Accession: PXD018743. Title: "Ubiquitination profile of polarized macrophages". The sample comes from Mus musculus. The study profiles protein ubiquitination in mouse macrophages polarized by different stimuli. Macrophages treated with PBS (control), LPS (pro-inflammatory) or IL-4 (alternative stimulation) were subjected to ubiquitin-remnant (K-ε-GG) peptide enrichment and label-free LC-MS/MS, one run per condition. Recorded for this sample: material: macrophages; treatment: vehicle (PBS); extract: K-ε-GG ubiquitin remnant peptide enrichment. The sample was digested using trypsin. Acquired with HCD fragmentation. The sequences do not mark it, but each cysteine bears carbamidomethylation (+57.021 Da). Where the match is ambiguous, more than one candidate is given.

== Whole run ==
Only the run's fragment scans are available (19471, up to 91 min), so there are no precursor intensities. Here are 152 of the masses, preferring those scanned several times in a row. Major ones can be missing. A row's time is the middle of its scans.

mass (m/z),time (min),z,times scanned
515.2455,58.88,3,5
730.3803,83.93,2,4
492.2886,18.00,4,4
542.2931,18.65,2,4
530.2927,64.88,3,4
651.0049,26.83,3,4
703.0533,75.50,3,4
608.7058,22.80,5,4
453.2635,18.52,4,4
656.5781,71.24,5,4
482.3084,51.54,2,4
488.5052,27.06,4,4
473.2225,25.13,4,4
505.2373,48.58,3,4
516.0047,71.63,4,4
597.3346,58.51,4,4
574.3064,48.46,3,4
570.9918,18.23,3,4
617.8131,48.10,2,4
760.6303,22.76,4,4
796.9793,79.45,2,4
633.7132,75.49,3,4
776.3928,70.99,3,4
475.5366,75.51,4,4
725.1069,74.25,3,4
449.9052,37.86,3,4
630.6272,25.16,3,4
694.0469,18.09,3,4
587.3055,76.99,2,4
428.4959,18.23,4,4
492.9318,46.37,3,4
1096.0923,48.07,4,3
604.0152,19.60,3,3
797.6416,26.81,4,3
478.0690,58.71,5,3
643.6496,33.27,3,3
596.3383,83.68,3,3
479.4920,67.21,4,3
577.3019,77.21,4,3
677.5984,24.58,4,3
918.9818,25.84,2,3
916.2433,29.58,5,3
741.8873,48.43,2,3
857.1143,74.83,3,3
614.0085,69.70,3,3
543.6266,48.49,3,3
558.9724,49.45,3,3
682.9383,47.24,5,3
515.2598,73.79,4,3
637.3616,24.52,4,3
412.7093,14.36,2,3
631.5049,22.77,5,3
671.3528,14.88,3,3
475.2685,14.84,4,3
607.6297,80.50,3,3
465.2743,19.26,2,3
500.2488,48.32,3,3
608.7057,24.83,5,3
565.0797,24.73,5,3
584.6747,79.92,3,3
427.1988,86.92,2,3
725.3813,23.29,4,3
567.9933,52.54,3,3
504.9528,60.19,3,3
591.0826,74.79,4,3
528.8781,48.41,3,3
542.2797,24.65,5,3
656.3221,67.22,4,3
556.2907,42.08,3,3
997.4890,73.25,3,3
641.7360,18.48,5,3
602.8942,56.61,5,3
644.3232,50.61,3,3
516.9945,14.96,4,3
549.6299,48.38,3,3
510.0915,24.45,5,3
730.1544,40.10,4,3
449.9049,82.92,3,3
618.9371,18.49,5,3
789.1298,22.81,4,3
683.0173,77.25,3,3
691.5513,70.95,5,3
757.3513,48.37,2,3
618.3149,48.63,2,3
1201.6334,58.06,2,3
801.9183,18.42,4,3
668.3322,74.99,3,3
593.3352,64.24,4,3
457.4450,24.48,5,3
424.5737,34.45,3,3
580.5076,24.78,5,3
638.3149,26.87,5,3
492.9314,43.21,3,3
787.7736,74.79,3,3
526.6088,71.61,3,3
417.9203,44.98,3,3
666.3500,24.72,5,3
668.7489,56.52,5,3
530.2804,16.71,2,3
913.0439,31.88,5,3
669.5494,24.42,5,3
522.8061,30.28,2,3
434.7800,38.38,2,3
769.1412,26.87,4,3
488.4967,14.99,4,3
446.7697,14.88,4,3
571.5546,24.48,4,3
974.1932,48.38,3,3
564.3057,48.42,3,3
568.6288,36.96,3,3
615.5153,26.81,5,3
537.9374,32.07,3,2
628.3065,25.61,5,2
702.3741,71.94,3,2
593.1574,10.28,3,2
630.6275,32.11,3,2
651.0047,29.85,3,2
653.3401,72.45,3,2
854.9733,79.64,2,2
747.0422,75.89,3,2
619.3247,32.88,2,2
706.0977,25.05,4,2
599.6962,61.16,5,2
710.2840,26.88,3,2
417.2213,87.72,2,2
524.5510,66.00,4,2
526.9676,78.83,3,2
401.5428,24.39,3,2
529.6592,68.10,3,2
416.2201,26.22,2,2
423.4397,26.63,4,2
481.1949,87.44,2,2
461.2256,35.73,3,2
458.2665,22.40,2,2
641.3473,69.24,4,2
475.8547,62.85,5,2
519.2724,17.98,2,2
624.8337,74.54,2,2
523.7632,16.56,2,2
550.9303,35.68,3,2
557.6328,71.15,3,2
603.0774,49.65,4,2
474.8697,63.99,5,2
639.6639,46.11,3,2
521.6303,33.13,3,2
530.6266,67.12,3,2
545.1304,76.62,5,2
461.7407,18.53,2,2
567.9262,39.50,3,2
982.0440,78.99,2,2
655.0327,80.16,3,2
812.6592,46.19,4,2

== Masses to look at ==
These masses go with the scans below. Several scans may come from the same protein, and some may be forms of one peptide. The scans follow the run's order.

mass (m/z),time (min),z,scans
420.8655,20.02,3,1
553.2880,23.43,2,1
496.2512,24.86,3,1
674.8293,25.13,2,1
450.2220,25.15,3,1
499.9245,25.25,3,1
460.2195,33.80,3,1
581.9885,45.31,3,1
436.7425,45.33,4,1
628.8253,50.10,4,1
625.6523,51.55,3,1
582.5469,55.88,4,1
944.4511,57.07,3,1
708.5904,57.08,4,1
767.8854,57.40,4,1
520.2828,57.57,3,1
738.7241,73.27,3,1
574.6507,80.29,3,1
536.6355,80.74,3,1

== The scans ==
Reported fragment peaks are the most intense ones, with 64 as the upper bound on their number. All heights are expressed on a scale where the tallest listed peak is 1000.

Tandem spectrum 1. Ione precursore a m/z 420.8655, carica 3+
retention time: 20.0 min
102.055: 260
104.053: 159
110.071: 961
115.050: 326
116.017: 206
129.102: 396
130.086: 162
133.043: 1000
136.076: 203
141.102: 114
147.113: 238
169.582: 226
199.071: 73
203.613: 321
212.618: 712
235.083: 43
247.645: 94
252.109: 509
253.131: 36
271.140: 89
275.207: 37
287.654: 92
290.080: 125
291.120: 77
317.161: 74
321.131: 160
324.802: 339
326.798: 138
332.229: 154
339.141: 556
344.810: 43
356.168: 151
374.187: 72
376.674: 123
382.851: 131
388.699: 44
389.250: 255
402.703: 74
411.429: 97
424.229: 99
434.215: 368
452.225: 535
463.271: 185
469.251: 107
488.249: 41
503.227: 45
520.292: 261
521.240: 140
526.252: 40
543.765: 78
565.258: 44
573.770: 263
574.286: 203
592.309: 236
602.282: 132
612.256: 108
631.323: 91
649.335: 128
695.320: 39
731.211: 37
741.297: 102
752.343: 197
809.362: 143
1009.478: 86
ID: HNSICEMK[GG]K
Reliability: 99%
Peaks accounted for: 102.055 immonium E, 104.053 immonium M, 110.071 immonium H, 129.102 y1-18, 130.086 y1-17, 133.043 immonium C(cam), 147.113 y1, 235.083 b2-17, 252.109 b2, 321.131 b3-18, 339.141 b3, 389.250 y2, 424.229 a4, 434.215 b4-18, 452.225 b4, 503.227 int. EMK[GG], 520.292 y3, 612.256 b5, 631.323 y4-18, 649.335 y4, 741.297 b6, 809.362 y5, 1009.478 y7

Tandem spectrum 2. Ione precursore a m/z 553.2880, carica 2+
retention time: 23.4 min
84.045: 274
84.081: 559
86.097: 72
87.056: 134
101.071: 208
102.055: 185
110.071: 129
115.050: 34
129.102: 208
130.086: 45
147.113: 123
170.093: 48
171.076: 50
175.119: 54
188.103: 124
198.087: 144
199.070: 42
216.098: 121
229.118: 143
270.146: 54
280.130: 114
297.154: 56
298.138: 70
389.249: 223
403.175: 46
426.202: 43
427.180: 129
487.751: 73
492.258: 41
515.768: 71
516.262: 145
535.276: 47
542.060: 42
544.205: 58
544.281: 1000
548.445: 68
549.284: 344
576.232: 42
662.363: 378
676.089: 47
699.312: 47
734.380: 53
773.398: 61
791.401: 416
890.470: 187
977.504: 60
ID: QSVELCK[GG]K
Reliability: 99%
Peaks accounted for: 84.045 immonium E-18, 84.081 immonium K-17, 86.097 immonium L/I, 101.071 a1, 102.055 immonium E, 129.102 y1-18, 130.086 y1-17, 147.113 y1, 188.103 a2, 198.087 b2-18, 199.070 b2-17, 216.098 b2, 229.118 int. VE, 297.154 b3-18, 298.138 b3-17, 389.249 y2, 403.175 int. CK[GG], 426.202 b4-18, 427.180 b4-17, 544.281 parent-18^2, 549.284 y3, 662.363 y4, 699.312 b6-18, 773.398 y5-18, 791.401 y5, 890.470 y6, 977.504 y7

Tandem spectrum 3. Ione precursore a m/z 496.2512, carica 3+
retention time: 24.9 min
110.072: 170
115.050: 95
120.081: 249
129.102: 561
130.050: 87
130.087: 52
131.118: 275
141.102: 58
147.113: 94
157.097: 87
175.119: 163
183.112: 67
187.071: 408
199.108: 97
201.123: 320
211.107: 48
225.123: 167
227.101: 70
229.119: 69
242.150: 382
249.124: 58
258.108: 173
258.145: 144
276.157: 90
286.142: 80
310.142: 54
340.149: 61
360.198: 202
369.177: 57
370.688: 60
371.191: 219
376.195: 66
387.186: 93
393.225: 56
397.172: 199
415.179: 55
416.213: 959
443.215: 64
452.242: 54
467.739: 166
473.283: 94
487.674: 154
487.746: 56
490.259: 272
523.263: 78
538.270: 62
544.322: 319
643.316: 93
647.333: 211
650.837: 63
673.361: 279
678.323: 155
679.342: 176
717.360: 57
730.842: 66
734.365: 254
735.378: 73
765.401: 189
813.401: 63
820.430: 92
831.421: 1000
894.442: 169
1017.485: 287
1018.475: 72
ID: IQEVGEPSK[GG]EEK
Reliability: 99%
Peaks accounted for: 129.102 y1-18, 130.087 y1-17, 147.113 y1, 225.123 b2-17, 242.150 b2, 258.145 y2-18, 276.157 y2, 286.142 int. EVG, 371.191 b3, 387.186 y3-18, 415.179 int. EVGE, 416.213 y6^2, 647.333 y4, 678.323 y11-18^2, 734.365 y5, 831.421 y6, 1017.485 y8

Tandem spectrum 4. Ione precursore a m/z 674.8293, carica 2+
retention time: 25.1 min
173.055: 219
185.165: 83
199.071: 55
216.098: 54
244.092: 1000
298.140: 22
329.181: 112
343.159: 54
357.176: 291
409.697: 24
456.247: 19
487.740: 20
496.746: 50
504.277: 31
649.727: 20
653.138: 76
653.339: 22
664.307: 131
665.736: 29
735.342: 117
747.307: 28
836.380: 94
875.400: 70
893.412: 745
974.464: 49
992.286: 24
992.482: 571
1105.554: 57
ID: DGAIVGTACK[GG]DK
Reliability: 98%
Peaks accounted for: 173.055 b2, 216.098 a3, 244.092 b3, 329.181 a4, 357.176 b4, 409.697 y6-18^2, 456.247 b5, 487.740 y8-18^2, 496.746 y8^2, 504.277 y3, 664.307 y4, 735.342 y5, 875.400 y7-18, 893.412 y7, 974.464 y8-18, 992.482 y8, 1105.554 y9

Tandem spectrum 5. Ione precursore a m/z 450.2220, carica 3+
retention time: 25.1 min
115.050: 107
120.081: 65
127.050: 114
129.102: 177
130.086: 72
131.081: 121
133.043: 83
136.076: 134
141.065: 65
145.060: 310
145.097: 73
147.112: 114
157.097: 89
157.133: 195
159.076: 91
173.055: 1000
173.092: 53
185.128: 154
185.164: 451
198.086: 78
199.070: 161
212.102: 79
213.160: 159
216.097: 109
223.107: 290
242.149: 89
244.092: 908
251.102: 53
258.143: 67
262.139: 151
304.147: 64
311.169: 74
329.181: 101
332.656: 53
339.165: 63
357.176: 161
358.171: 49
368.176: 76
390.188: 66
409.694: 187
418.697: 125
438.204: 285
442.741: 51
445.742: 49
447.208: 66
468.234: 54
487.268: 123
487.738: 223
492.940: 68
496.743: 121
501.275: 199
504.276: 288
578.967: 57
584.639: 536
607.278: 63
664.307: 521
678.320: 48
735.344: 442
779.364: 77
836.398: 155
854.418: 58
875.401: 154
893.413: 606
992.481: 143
The same neutral mass as scan 4, in a different charge state and at about the same time. Recurring here: that scan's b3, b4, y3, y4, y5, y7, y8 and y8^2.
ID: DGAIVGTACK[GG]DK
Reliability: 99%
Peaks accounted for: 129.102 y1-18, 130.086 y1-17, 131.081 int. GT-28, 133.043 immonium C(cam), 141.065 int. GT-18, 145.060 a2, 145.097 int. TA-28, 147.112 y1, 157.097 int. VG, 157.133 int. AI-28, 159.076 int. GT, 173.055 b2, 173.092 int. TA, 185.128 int. AI, 185.164 int. IV-28, 213.160 int. IV, 216.097 a3, 242.149 int. GAI, 244.092 b3, 258.143 int. VGT, 262.139 y2, 329.181 a4, 332.656 y4^2, 339.165 b4-18, 357.176 b4, 358.171 int. K[GG]D, 368.176 y5^2, 409.694 y6-18^2, 418.697 y6^2, 438.204 y7-18^2, 447.208 y7^2, 487.738 y8-18^2, 496.743 y8^2, 504.276 y3, 664.307 y4, 735.344 y5, 836.398 y6, 875.401 y7-18, 893.413 y7, 992.481 y8

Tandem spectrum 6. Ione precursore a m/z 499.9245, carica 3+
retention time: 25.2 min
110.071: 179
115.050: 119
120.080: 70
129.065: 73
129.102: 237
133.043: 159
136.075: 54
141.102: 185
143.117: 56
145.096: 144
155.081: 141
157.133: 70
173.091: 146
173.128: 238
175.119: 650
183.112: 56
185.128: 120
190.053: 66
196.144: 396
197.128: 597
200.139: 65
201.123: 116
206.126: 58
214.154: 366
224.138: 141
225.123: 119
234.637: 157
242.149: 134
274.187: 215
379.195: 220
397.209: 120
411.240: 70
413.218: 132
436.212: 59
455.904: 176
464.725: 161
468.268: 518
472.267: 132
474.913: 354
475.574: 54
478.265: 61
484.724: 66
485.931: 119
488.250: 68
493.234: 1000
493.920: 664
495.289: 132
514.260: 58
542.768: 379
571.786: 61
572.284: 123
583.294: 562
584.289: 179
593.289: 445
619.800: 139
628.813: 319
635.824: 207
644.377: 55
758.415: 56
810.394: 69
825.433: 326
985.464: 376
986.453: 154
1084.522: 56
ID: QLATVCK[GG]DGHVR
Reliability: 99%
Peaks accounted for: 110.071 immonium H, 133.043 immonium C(cam), 145.096 int. AT-28, 155.081 int. AT-18, 157.133 int. LA-28, 173.091 int. AT, 173.128 int. TV-28, 175.119 y1, 183.112 int. TV-18, 185.128 int. LA, 201.123 int. TV, 206.126 y3^2, 214.154 a2, 224.138 b2-18, 225.123 b2-17, 234.637 y4^2, 242.149 b2, 274.187 y2, 397.209 b4-17, 411.240 y3, 413.218 y6^2, 468.268 y4, 484.724 y7-17^2, 493.234 y7^2, 493.920 parent-18^3, 495.289 b5-18, 542.768 y8^2, 583.294 y5, 584.289 y9-18^2, 593.289 y9^2, 619.800 y10-18^2, 628.813 y10^2, 825.433 y6, 985.464 y7, 1084.522 y8

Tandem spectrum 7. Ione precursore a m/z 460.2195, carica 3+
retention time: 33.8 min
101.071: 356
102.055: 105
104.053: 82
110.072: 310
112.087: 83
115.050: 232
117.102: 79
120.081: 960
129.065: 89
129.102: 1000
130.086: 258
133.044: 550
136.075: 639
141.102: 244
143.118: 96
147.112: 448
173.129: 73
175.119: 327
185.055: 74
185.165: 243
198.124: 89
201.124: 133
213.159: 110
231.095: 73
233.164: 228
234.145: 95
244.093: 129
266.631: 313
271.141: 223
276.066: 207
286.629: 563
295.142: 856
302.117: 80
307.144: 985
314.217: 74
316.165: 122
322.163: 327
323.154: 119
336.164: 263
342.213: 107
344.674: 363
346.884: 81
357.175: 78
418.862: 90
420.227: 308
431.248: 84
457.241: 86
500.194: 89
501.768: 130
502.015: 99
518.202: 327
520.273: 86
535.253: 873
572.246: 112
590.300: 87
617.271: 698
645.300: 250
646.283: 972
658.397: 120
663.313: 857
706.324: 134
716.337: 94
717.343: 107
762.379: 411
ID: CDK[GG]VVQDLCK
Reliability: 99%
Peaks accounted for: 101.071 immonium Q, 129.102 y1-18, 130.086 y1-17, 133.044 a1, 147.112 y1, 244.093 int. QD, 276.066 b2, 307.144 y2, 314.217 int. K[GG]V-28, 323.154 y5-18^2, 342.213 int. K[GG]V, 357.175 int. QDL, 420.227 y3, 457.241 int. DK[GG]V, 500.194 b3-18, 518.202 b3, 535.253 y4, 617.271 b4, 645.300 y5-18, 646.283 y5-17, 663.313 y5, 716.337 b5, 762.379 y6

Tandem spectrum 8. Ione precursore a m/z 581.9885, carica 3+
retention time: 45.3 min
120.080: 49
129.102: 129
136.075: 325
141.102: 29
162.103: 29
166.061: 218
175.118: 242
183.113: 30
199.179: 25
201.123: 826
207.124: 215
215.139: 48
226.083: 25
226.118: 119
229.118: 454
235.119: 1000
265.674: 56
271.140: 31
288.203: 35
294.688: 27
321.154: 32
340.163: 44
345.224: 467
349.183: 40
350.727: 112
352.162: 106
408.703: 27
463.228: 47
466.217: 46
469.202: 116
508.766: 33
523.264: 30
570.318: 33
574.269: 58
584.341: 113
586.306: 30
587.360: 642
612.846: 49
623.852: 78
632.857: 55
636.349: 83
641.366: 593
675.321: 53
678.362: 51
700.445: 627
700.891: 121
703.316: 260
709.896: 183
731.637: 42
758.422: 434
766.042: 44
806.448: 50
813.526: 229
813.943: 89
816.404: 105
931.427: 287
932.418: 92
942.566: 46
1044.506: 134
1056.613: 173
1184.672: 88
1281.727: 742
ID: VEPHPQNELLK[GG]GLR
Reliability: 99%
Peaks accounted for: 175.118 y1, 201.123 a2, 207.124 int. PH-28, 226.118 int. PQ, 229.118 b2, 235.119 int. PH, 288.203 y2, 340.163 int. PQN, 345.224 y3, 350.727 y5^2, 463.228 b4, 466.217 b8^2, 469.202 int. PQNE, 574.269 int. PHPQN, 587.360 y4, 632.857 y10-17^2, 641.366 y10^2, 700.445 y5, 700.891 y11-18^2, 703.316 int. PHPQNE, 709.896 y11^2, 758.422 y12^2, 813.526 y6, 813.943 y13-18^2, 931.427 b8, 942.566 y7, 1044.506 b9, 1056.613 y8, 1184.672 y9, 1281.727 y10

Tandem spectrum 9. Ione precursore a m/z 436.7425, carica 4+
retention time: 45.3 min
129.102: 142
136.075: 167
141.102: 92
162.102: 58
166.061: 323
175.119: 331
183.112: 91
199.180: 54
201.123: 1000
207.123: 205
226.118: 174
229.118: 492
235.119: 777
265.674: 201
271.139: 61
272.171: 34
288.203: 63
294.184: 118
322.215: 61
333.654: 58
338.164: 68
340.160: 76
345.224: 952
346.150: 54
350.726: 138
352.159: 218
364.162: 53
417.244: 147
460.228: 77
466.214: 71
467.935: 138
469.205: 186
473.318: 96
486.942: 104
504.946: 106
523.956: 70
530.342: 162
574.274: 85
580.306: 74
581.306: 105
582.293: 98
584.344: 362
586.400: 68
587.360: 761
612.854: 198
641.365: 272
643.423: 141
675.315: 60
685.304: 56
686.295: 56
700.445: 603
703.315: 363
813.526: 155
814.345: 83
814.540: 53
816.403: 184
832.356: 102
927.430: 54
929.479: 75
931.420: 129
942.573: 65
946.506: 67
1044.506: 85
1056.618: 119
The same neutral mass as scan 8, at another charge and at about the same time. Recurring here: that scan's y3, y4, y5, y5^2, y6, y7, y8 and y10^2.
ID: VEPHPQNELLK[GG]GLR
Reliability: 99%
Peaks accounted for: 175.119 y1, 201.123 a2, 207.123 int. PH-28, 226.118 int. PQ, 229.118 b2, 235.119 int. PH, 288.203 y2, 294.184 y4^2, 340.160 int. PQN, 345.224 y3, 346.150 int. EPH-18, 350.726 y5^2, 364.162 int. EPH, 460.228 int. PHPQ, 466.214 b8^2, 469.205 int. PQNE, 574.274 int. PHPQN, 587.360 y4, 641.365 y10^2, 700.445 y5, 703.315 int. PHPQNE, 813.526 y6, 931.420 b8, 942.573 y7, 1044.506 b9, 1056.618 y8

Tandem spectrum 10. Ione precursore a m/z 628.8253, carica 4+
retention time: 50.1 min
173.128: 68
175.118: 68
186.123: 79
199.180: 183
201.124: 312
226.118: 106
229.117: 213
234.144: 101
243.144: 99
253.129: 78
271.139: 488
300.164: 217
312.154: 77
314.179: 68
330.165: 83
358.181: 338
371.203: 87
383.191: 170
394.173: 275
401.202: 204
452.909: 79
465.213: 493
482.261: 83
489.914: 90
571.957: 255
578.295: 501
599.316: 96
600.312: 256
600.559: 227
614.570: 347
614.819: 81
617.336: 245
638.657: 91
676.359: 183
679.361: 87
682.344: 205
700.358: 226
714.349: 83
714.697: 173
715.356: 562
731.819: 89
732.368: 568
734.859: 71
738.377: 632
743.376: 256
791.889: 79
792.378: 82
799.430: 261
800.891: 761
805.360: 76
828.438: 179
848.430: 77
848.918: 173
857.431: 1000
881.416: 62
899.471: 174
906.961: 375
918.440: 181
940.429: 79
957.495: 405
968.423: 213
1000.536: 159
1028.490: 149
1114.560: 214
ID: GK[GG]ADLTVLDENKNTALHLACSK
Reliability: 99%
Peaks accounted for: 173.128 int. TV-28, 201.124 int. TV, 229.117 int. DL, 234.144 y2, 243.144 int. NK, 300.164 b2, 312.154 int. DLT-18, 314.179 int. K[GG]A, 330.165 int. DLT, 358.181 y6^2, 371.203 b3, 394.173 y3, 401.202 int. ADLT, 452.909 y12^3, 465.213 y4, 571.957 y15^3, 578.295 y5, 599.316 b5, 614.570 y21^4, 614.819 y21^4 iso1, 638.657 y17^3, 676.359 y18^3, 682.344 b6-18, 700.358 b6, 714.697 y19^3, 715.356 y6, 734.859 y13-17^2, 738.377 y20^3, 743.376 y13^2, 791.889 y14-18^2, 792.378 y14-17^2, 799.430 b7, 800.891 y14^2, 828.438 y7, 848.430 y15-18^2, 848.918 y15-17^2, 857.431 y15^2, 899.471 y8, 906.961 y16^2, 957.495 y17^2, 1000.536 y9, 1114.560 y10

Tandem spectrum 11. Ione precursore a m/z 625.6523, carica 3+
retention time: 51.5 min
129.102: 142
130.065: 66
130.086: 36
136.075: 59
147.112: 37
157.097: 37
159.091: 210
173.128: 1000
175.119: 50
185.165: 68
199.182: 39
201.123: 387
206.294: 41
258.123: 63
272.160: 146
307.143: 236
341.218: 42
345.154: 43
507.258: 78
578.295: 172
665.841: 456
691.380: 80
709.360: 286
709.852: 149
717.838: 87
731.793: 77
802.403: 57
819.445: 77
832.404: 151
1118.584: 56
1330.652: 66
ID: SLAWSPDGK[GG]QLATVCK
Reliability: 99%
Peaks accounted for: 129.102 y1-18, 130.086 y1-17, 147.112 y1, 159.091 immonium W, 173.128 a2, 201.123 b2, 258.123 int. AW, 272.160 b3, 307.143 y2, 345.154 int. AWS, 507.258 y4, 578.295 y5, 665.841 y11^2, 691.380 y6, 709.360 y12^2, 802.403 y13^2, 819.445 y7, 1118.584 y9

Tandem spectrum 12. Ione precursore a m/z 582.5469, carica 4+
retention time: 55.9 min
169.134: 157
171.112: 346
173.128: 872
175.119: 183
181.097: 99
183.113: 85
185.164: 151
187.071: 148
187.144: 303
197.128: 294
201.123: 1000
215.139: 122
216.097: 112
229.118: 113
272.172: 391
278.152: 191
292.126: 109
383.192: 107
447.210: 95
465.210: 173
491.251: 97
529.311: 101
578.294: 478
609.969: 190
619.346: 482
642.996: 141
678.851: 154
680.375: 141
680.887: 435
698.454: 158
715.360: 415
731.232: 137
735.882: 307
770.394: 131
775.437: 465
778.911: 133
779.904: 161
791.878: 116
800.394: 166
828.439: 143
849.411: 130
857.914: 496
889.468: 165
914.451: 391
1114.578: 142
Relative to scan 10, the neutral mass is about 185.11 Da lighter. Recurring here: that scan's y4, y5, y6, y7 and y10.
ID: ADLTVLDENK[GG]NTALHLACSK
Reliability: 99%
Peaks accounted for: 187.071 b2, 383.192 b4-18, 447.210 y4-18, 465.210 y4, 578.294 y5, 609.969 y15^3, 642.996 y16^3, 678.851 y11^2, 715.360 y6, 735.882 y12^2, 791.878 y13-17^2, 800.394 y13^2, 828.439 y7, 849.411 y14-17^2, 857.914 y14^2, 914.451 y15^2, 1114.578 y10

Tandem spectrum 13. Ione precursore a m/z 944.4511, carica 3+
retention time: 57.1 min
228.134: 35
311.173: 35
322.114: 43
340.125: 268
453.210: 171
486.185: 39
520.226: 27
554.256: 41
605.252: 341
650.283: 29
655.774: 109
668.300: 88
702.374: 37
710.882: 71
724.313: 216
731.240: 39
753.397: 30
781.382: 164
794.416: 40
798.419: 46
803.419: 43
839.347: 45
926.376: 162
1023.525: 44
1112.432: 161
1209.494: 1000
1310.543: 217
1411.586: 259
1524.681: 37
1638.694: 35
ID: DSHITNLK[GG]GLNLTTPGESDGFCANR
Reliability: 99%
Peaks accounted for: 228.134 int. NL, 322.114 b3-18, 340.125 b3, 453.210 b4, 486.185 int. PGESD, 520.226 y4, 554.256 b5, 605.252 y11^2, 650.283 b6-18, 655.774 y12^2, 668.300 b6, 702.374 b12-17^2, 710.882 b12^2, 724.313 y6, 781.382 b7, 803.419 b14-17^2, 839.347 y7, 926.376 y8, 1023.525 b8, 1112.432 y10, 1209.494 y11, 1310.543 y12, 1411.586 y13, 1524.681 y14

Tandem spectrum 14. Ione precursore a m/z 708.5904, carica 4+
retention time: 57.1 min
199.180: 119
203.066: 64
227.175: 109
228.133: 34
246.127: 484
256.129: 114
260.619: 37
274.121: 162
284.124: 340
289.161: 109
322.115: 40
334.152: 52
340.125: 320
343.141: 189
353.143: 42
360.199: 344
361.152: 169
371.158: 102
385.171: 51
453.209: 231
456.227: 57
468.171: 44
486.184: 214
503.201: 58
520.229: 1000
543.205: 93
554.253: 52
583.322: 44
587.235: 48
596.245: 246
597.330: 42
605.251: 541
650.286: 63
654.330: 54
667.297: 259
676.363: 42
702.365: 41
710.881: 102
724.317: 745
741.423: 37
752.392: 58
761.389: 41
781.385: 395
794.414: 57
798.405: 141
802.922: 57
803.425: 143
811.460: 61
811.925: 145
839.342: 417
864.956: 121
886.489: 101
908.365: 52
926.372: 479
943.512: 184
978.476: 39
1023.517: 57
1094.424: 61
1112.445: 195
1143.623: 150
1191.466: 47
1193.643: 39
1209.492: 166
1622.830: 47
The same neutral mass as scan 13, in a different charge state and at about the same time. The peaks in common include that scan's b12^2, y4, y6, y7, y8, y10, y11 and y11^2.
ID: DSHITNLK[GG]GLNLTTPGESDGFCANR
Reliability: 99%
Peaks accounted for: 203.066 b2, 228.133 int. NL, 256.129 int. TPG, 260.619 y4^2, 284.124 int. PGE, 289.161 y2, 322.115 b3-18, 334.152 y5^2, 340.125 b3, 360.199 y3, 371.158 int. PGES, 385.171 int. TPGE, 453.209 b4, 486.184 int. PGESD, 503.201 y4-17, 520.229 y4, 543.205 int. PGESDG, 554.253 b5, 596.245 y11-18^2, 605.251 y11^2, 650.286 b6-18, 654.330 b11^2, 667.297 y5, 702.365 b12-17^2, 710.881 b12^2, 724.317 y6, 752.392 b13-18^2, 781.385 b7, 802.922 b14-18^2, 803.425 b14-17^2, 811.925 b14^2, 839.342 y7, 908.365 y8-18, 926.372 y8, 1023.517 b8, 1094.424 y10-18, 1112.445 y10, 1191.466 y11-18, 1209.492 y11, 1622.830 b14

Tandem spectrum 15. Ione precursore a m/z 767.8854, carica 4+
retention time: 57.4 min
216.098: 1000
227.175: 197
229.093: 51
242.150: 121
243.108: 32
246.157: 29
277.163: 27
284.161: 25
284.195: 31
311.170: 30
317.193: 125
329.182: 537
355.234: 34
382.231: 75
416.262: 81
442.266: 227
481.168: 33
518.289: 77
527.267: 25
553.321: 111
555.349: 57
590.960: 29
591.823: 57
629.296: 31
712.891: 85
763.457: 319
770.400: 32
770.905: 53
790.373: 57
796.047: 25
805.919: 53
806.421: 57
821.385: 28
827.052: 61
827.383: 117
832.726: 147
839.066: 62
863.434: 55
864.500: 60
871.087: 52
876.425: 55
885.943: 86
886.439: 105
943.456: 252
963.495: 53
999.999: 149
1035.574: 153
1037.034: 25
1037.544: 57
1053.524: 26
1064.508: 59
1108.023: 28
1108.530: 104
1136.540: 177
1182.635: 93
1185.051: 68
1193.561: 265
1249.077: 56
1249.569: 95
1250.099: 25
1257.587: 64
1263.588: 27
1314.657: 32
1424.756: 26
ID: SQILIQNGSEIDCADK[GG]FGNTPLHVAAR
Reliability: 99%
Peaks accounted for: 216.098 b2, 227.175 int. IL, 242.150 int. QI, 243.108 int. QN, 246.157 y2, 277.163 y5^2, 311.170 b3-18, 317.193 y3, 329.182 b3, 355.234 int. QIL, 382.231 y7^2, 416.262 y4, 442.266 b4, 518.289 y10^2, 553.321 y5, 555.349 b5, 590.960 y15^3, 591.823 y11^2, 629.296 y16^3, 712.891 y12^2, 763.457 y7, 770.400 y13^2, 770.905 y13^2 iso1, 796.047 y21^3, 805.919 y14^2, 806.421 y14^2 iso1, 864.500 y8, 876.425 y23^3, 885.943 y15^2, 886.439 y15^2 iso1, 943.456 y16^2, 999.999 y17^2, 1035.574 y10, 1053.524 b10-17, 1064.508 y18^2, 1108.023 y19^2, 1136.540 y20^2, 1182.635 y11, 1185.051 y21-17^2, 1193.561 y21^2, 1249.077 y22-17^2, 1249.569 y22-17^2 iso1, 1250.099 b22-17^2, 1257.587 y22^2, 1424.756 y12

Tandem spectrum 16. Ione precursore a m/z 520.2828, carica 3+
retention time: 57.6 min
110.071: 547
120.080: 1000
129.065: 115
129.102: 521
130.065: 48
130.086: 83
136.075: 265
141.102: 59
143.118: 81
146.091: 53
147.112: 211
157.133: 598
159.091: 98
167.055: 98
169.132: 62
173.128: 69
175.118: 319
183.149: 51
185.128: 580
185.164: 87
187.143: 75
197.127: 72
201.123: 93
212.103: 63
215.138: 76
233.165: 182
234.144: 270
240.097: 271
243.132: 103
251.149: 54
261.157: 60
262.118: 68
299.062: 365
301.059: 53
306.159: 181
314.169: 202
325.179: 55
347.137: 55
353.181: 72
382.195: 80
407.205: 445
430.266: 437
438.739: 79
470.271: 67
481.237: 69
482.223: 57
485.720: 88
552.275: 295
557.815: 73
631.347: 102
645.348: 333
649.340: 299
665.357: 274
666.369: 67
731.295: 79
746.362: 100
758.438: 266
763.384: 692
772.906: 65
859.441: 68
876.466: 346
ID: QQLEALLNK[GG]TMR
Reliability: 99%
Peaks accounted for: 175.118 y1, 240.097 b2-17, 306.159 y2, 314.169 int. LEA, 325.179 y4^2, 353.181 b3-17, 382.195 y5^2, 407.205 y3, 438.739 y6^2, 470.271 int. LNK[GG], 481.237 b4-18, 482.223 b4-17, 552.275 b5-18, 649.340 y4, 665.357 b6-18, 746.362 y5-17, 763.384 y5, 859.441 y6-17, 876.466 y6

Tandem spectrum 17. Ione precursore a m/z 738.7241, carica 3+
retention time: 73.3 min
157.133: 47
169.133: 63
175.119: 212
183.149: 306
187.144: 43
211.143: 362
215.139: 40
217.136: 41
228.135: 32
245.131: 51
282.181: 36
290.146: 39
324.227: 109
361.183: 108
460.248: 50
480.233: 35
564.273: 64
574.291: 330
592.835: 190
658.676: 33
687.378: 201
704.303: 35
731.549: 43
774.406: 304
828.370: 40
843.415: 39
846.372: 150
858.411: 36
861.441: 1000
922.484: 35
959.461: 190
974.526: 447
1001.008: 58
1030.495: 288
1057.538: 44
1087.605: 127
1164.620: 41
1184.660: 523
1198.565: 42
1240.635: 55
ID: ATK[GG]CAEALAPLLSSLNVADR
Reliability: 99%
Peaks accounted for: 175.119 y1, 183.149 int. PL-28, 211.143 int. PL, 228.135 int. LN, 282.181 int. LAP, 290.146 y2, 324.227 int. PLL, 361.183 y3, 460.248 y4, 480.233 b8^2, 564.273 b10^2, 574.291 y5, 592.835 y11^2, 687.378 y6, 774.406 y7, 828.370 b7-18, 846.372 b7, 861.441 y8, 959.461 b8, 974.526 y9, 1030.495 b9, 1087.605 y10, 1184.660 y11, 1240.635 b11

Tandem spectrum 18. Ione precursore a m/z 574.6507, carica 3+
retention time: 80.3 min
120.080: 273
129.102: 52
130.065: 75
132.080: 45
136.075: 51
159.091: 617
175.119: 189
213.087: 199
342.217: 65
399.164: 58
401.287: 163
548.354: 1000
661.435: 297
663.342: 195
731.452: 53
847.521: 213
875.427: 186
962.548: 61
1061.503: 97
ID: K[GG]VGYTPDWIFLLR
Reliability: 99%
Peaks accounted for: 120.080 immonium F, 136.075 immonium Y, 159.091 immonium W, 175.119 y1, 213.087 int. PD, 342.217 b2, 399.164 int. PDW, 401.287 y3, 548.354 y4, 661.435 y5, 663.342 b5, 847.521 y6, 875.427 b7, 962.548 y7, 1061.503 b8

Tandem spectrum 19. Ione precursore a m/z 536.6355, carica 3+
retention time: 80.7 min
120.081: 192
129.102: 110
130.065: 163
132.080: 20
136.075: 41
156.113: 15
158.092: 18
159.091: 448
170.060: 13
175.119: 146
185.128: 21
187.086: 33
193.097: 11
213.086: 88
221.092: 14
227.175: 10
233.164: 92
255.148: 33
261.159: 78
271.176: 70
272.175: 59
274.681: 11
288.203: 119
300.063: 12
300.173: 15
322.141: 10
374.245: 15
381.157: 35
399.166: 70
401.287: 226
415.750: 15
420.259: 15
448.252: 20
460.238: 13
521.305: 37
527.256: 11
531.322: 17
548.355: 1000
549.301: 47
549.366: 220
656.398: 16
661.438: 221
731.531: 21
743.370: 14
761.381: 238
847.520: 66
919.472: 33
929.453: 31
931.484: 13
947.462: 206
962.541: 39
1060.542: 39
Compared with scan 18, the neutral mass is about 114.05 Da lighter. Recurring here: that scan's y1, y3, y4, y5, y6 and y7. Moved by the same mass: scan 18's b5 to 549.301, b7 to 761.381, b8 to 947.462.
ID: KVGYTPDWIFLLR
Reliability: 99%
Peaks accounted for: 120.081 immonium F, 136.075 immonium Y, 158.092 y1-17, 159.091 immonium W, 175.119 y1, 193.097 int. GY-28, 213.086 int. PD, 221.092 int. GY, 227.175 int. LL, 233.164 int. IF-28, 261.159 int. IF, 271.176 y2-17, 274.681 y4^2, 288.203 y2, 322.141 int. GYT, 374.245 int. IFL, 399.166 int. PDW, 401.287 y3, 415.750 y6-17^2, 420.259 a4, 448.252 b4, 521.305 a5, 531.322 y4-17, 548.355 y4, 549.301 b5, 661.438 y5, 743.370 b7-18, 761.381 b7, 847.520 y6, 919.472 a8, 929.453 b8-18, 947.462 b8, 962.541 y7, 1060.542 b9

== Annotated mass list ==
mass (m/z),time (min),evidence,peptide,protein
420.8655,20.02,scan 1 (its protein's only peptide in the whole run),HNSICEMK[GG]K,Clec6a (rests on one peptide)
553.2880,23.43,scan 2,QSVELCK[GG]K,Cltc
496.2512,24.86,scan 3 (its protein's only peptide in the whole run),IQEVGEPSK[GG]EEK,Sec62 (rests on one peptide)
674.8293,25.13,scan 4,DGAIVGTACK[GG]DK,Coro7
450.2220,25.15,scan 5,DGAIVGTACK[GG]DK,Coro7
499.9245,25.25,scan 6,QLATVCK[GG]DGHVR,Coro7
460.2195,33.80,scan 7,CDK[GG]VVQDLCK,Etfa
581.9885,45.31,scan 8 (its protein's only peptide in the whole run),VEPHPQNELLK[GG]GLR,Cdk5rap2 (rests on one peptide)
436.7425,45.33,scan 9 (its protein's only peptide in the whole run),VEPHPQNELLK[GG]GLR,Cdk5rap2 (rests on one peptide)
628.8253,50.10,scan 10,GK[GG]ADLTVLDENKNTALHLACSK,Ankrd52
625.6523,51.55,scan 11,SLAWSPDGK[GG]QLATVCK,Coro7
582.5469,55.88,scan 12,ADLTVLDENK[GG]NTALHLACSK,Ankrd52
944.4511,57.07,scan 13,DSHITNLK[GG]GLNLTTPGESDGFCANR,Coro7
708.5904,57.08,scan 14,DSHITNLK[GG]GLNLTTPGESDGFCANR,Coro7
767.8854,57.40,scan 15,SQILIQNGSEIDCADK[GG]FGNTPLHVAAR,Ankrd52
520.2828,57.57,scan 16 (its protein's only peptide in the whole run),QQLEALLNK[GG]TMR,Naa38 (rests on one peptide)
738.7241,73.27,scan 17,ATK[GG]CAEALAPLLSSLNVADR,Ankrd52
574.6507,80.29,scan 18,K[GG]VGYTPDWIFLLR,Cltc
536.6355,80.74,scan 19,KVGYTPDWIFLLR,Cltc

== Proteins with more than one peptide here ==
- Scans 2, 18 and 19: 2 peptides of Clathrin heavy chain 1 (Cltc, Q68FD5). These scans cover residues 507-519 and 1523-1530 of its 1675 residues.
- Scans 4, 5, 6, 11, 13 and 14: 4 peptides of Coronin-7 (Coro7, Q9D2V7). These scans cover residues 179-190, 481-505 and 639-659 of its 922 residues.
- Scans 10, 12, 15 and 17: 4 peptides of Serine/threonine-protein phosphatase 6 regulatory ankyrin repeat subunit C (Ankrd52, Q8BTI7). These scans cover residues 119-138, 322-348 and 914-935 of its 1076 residues.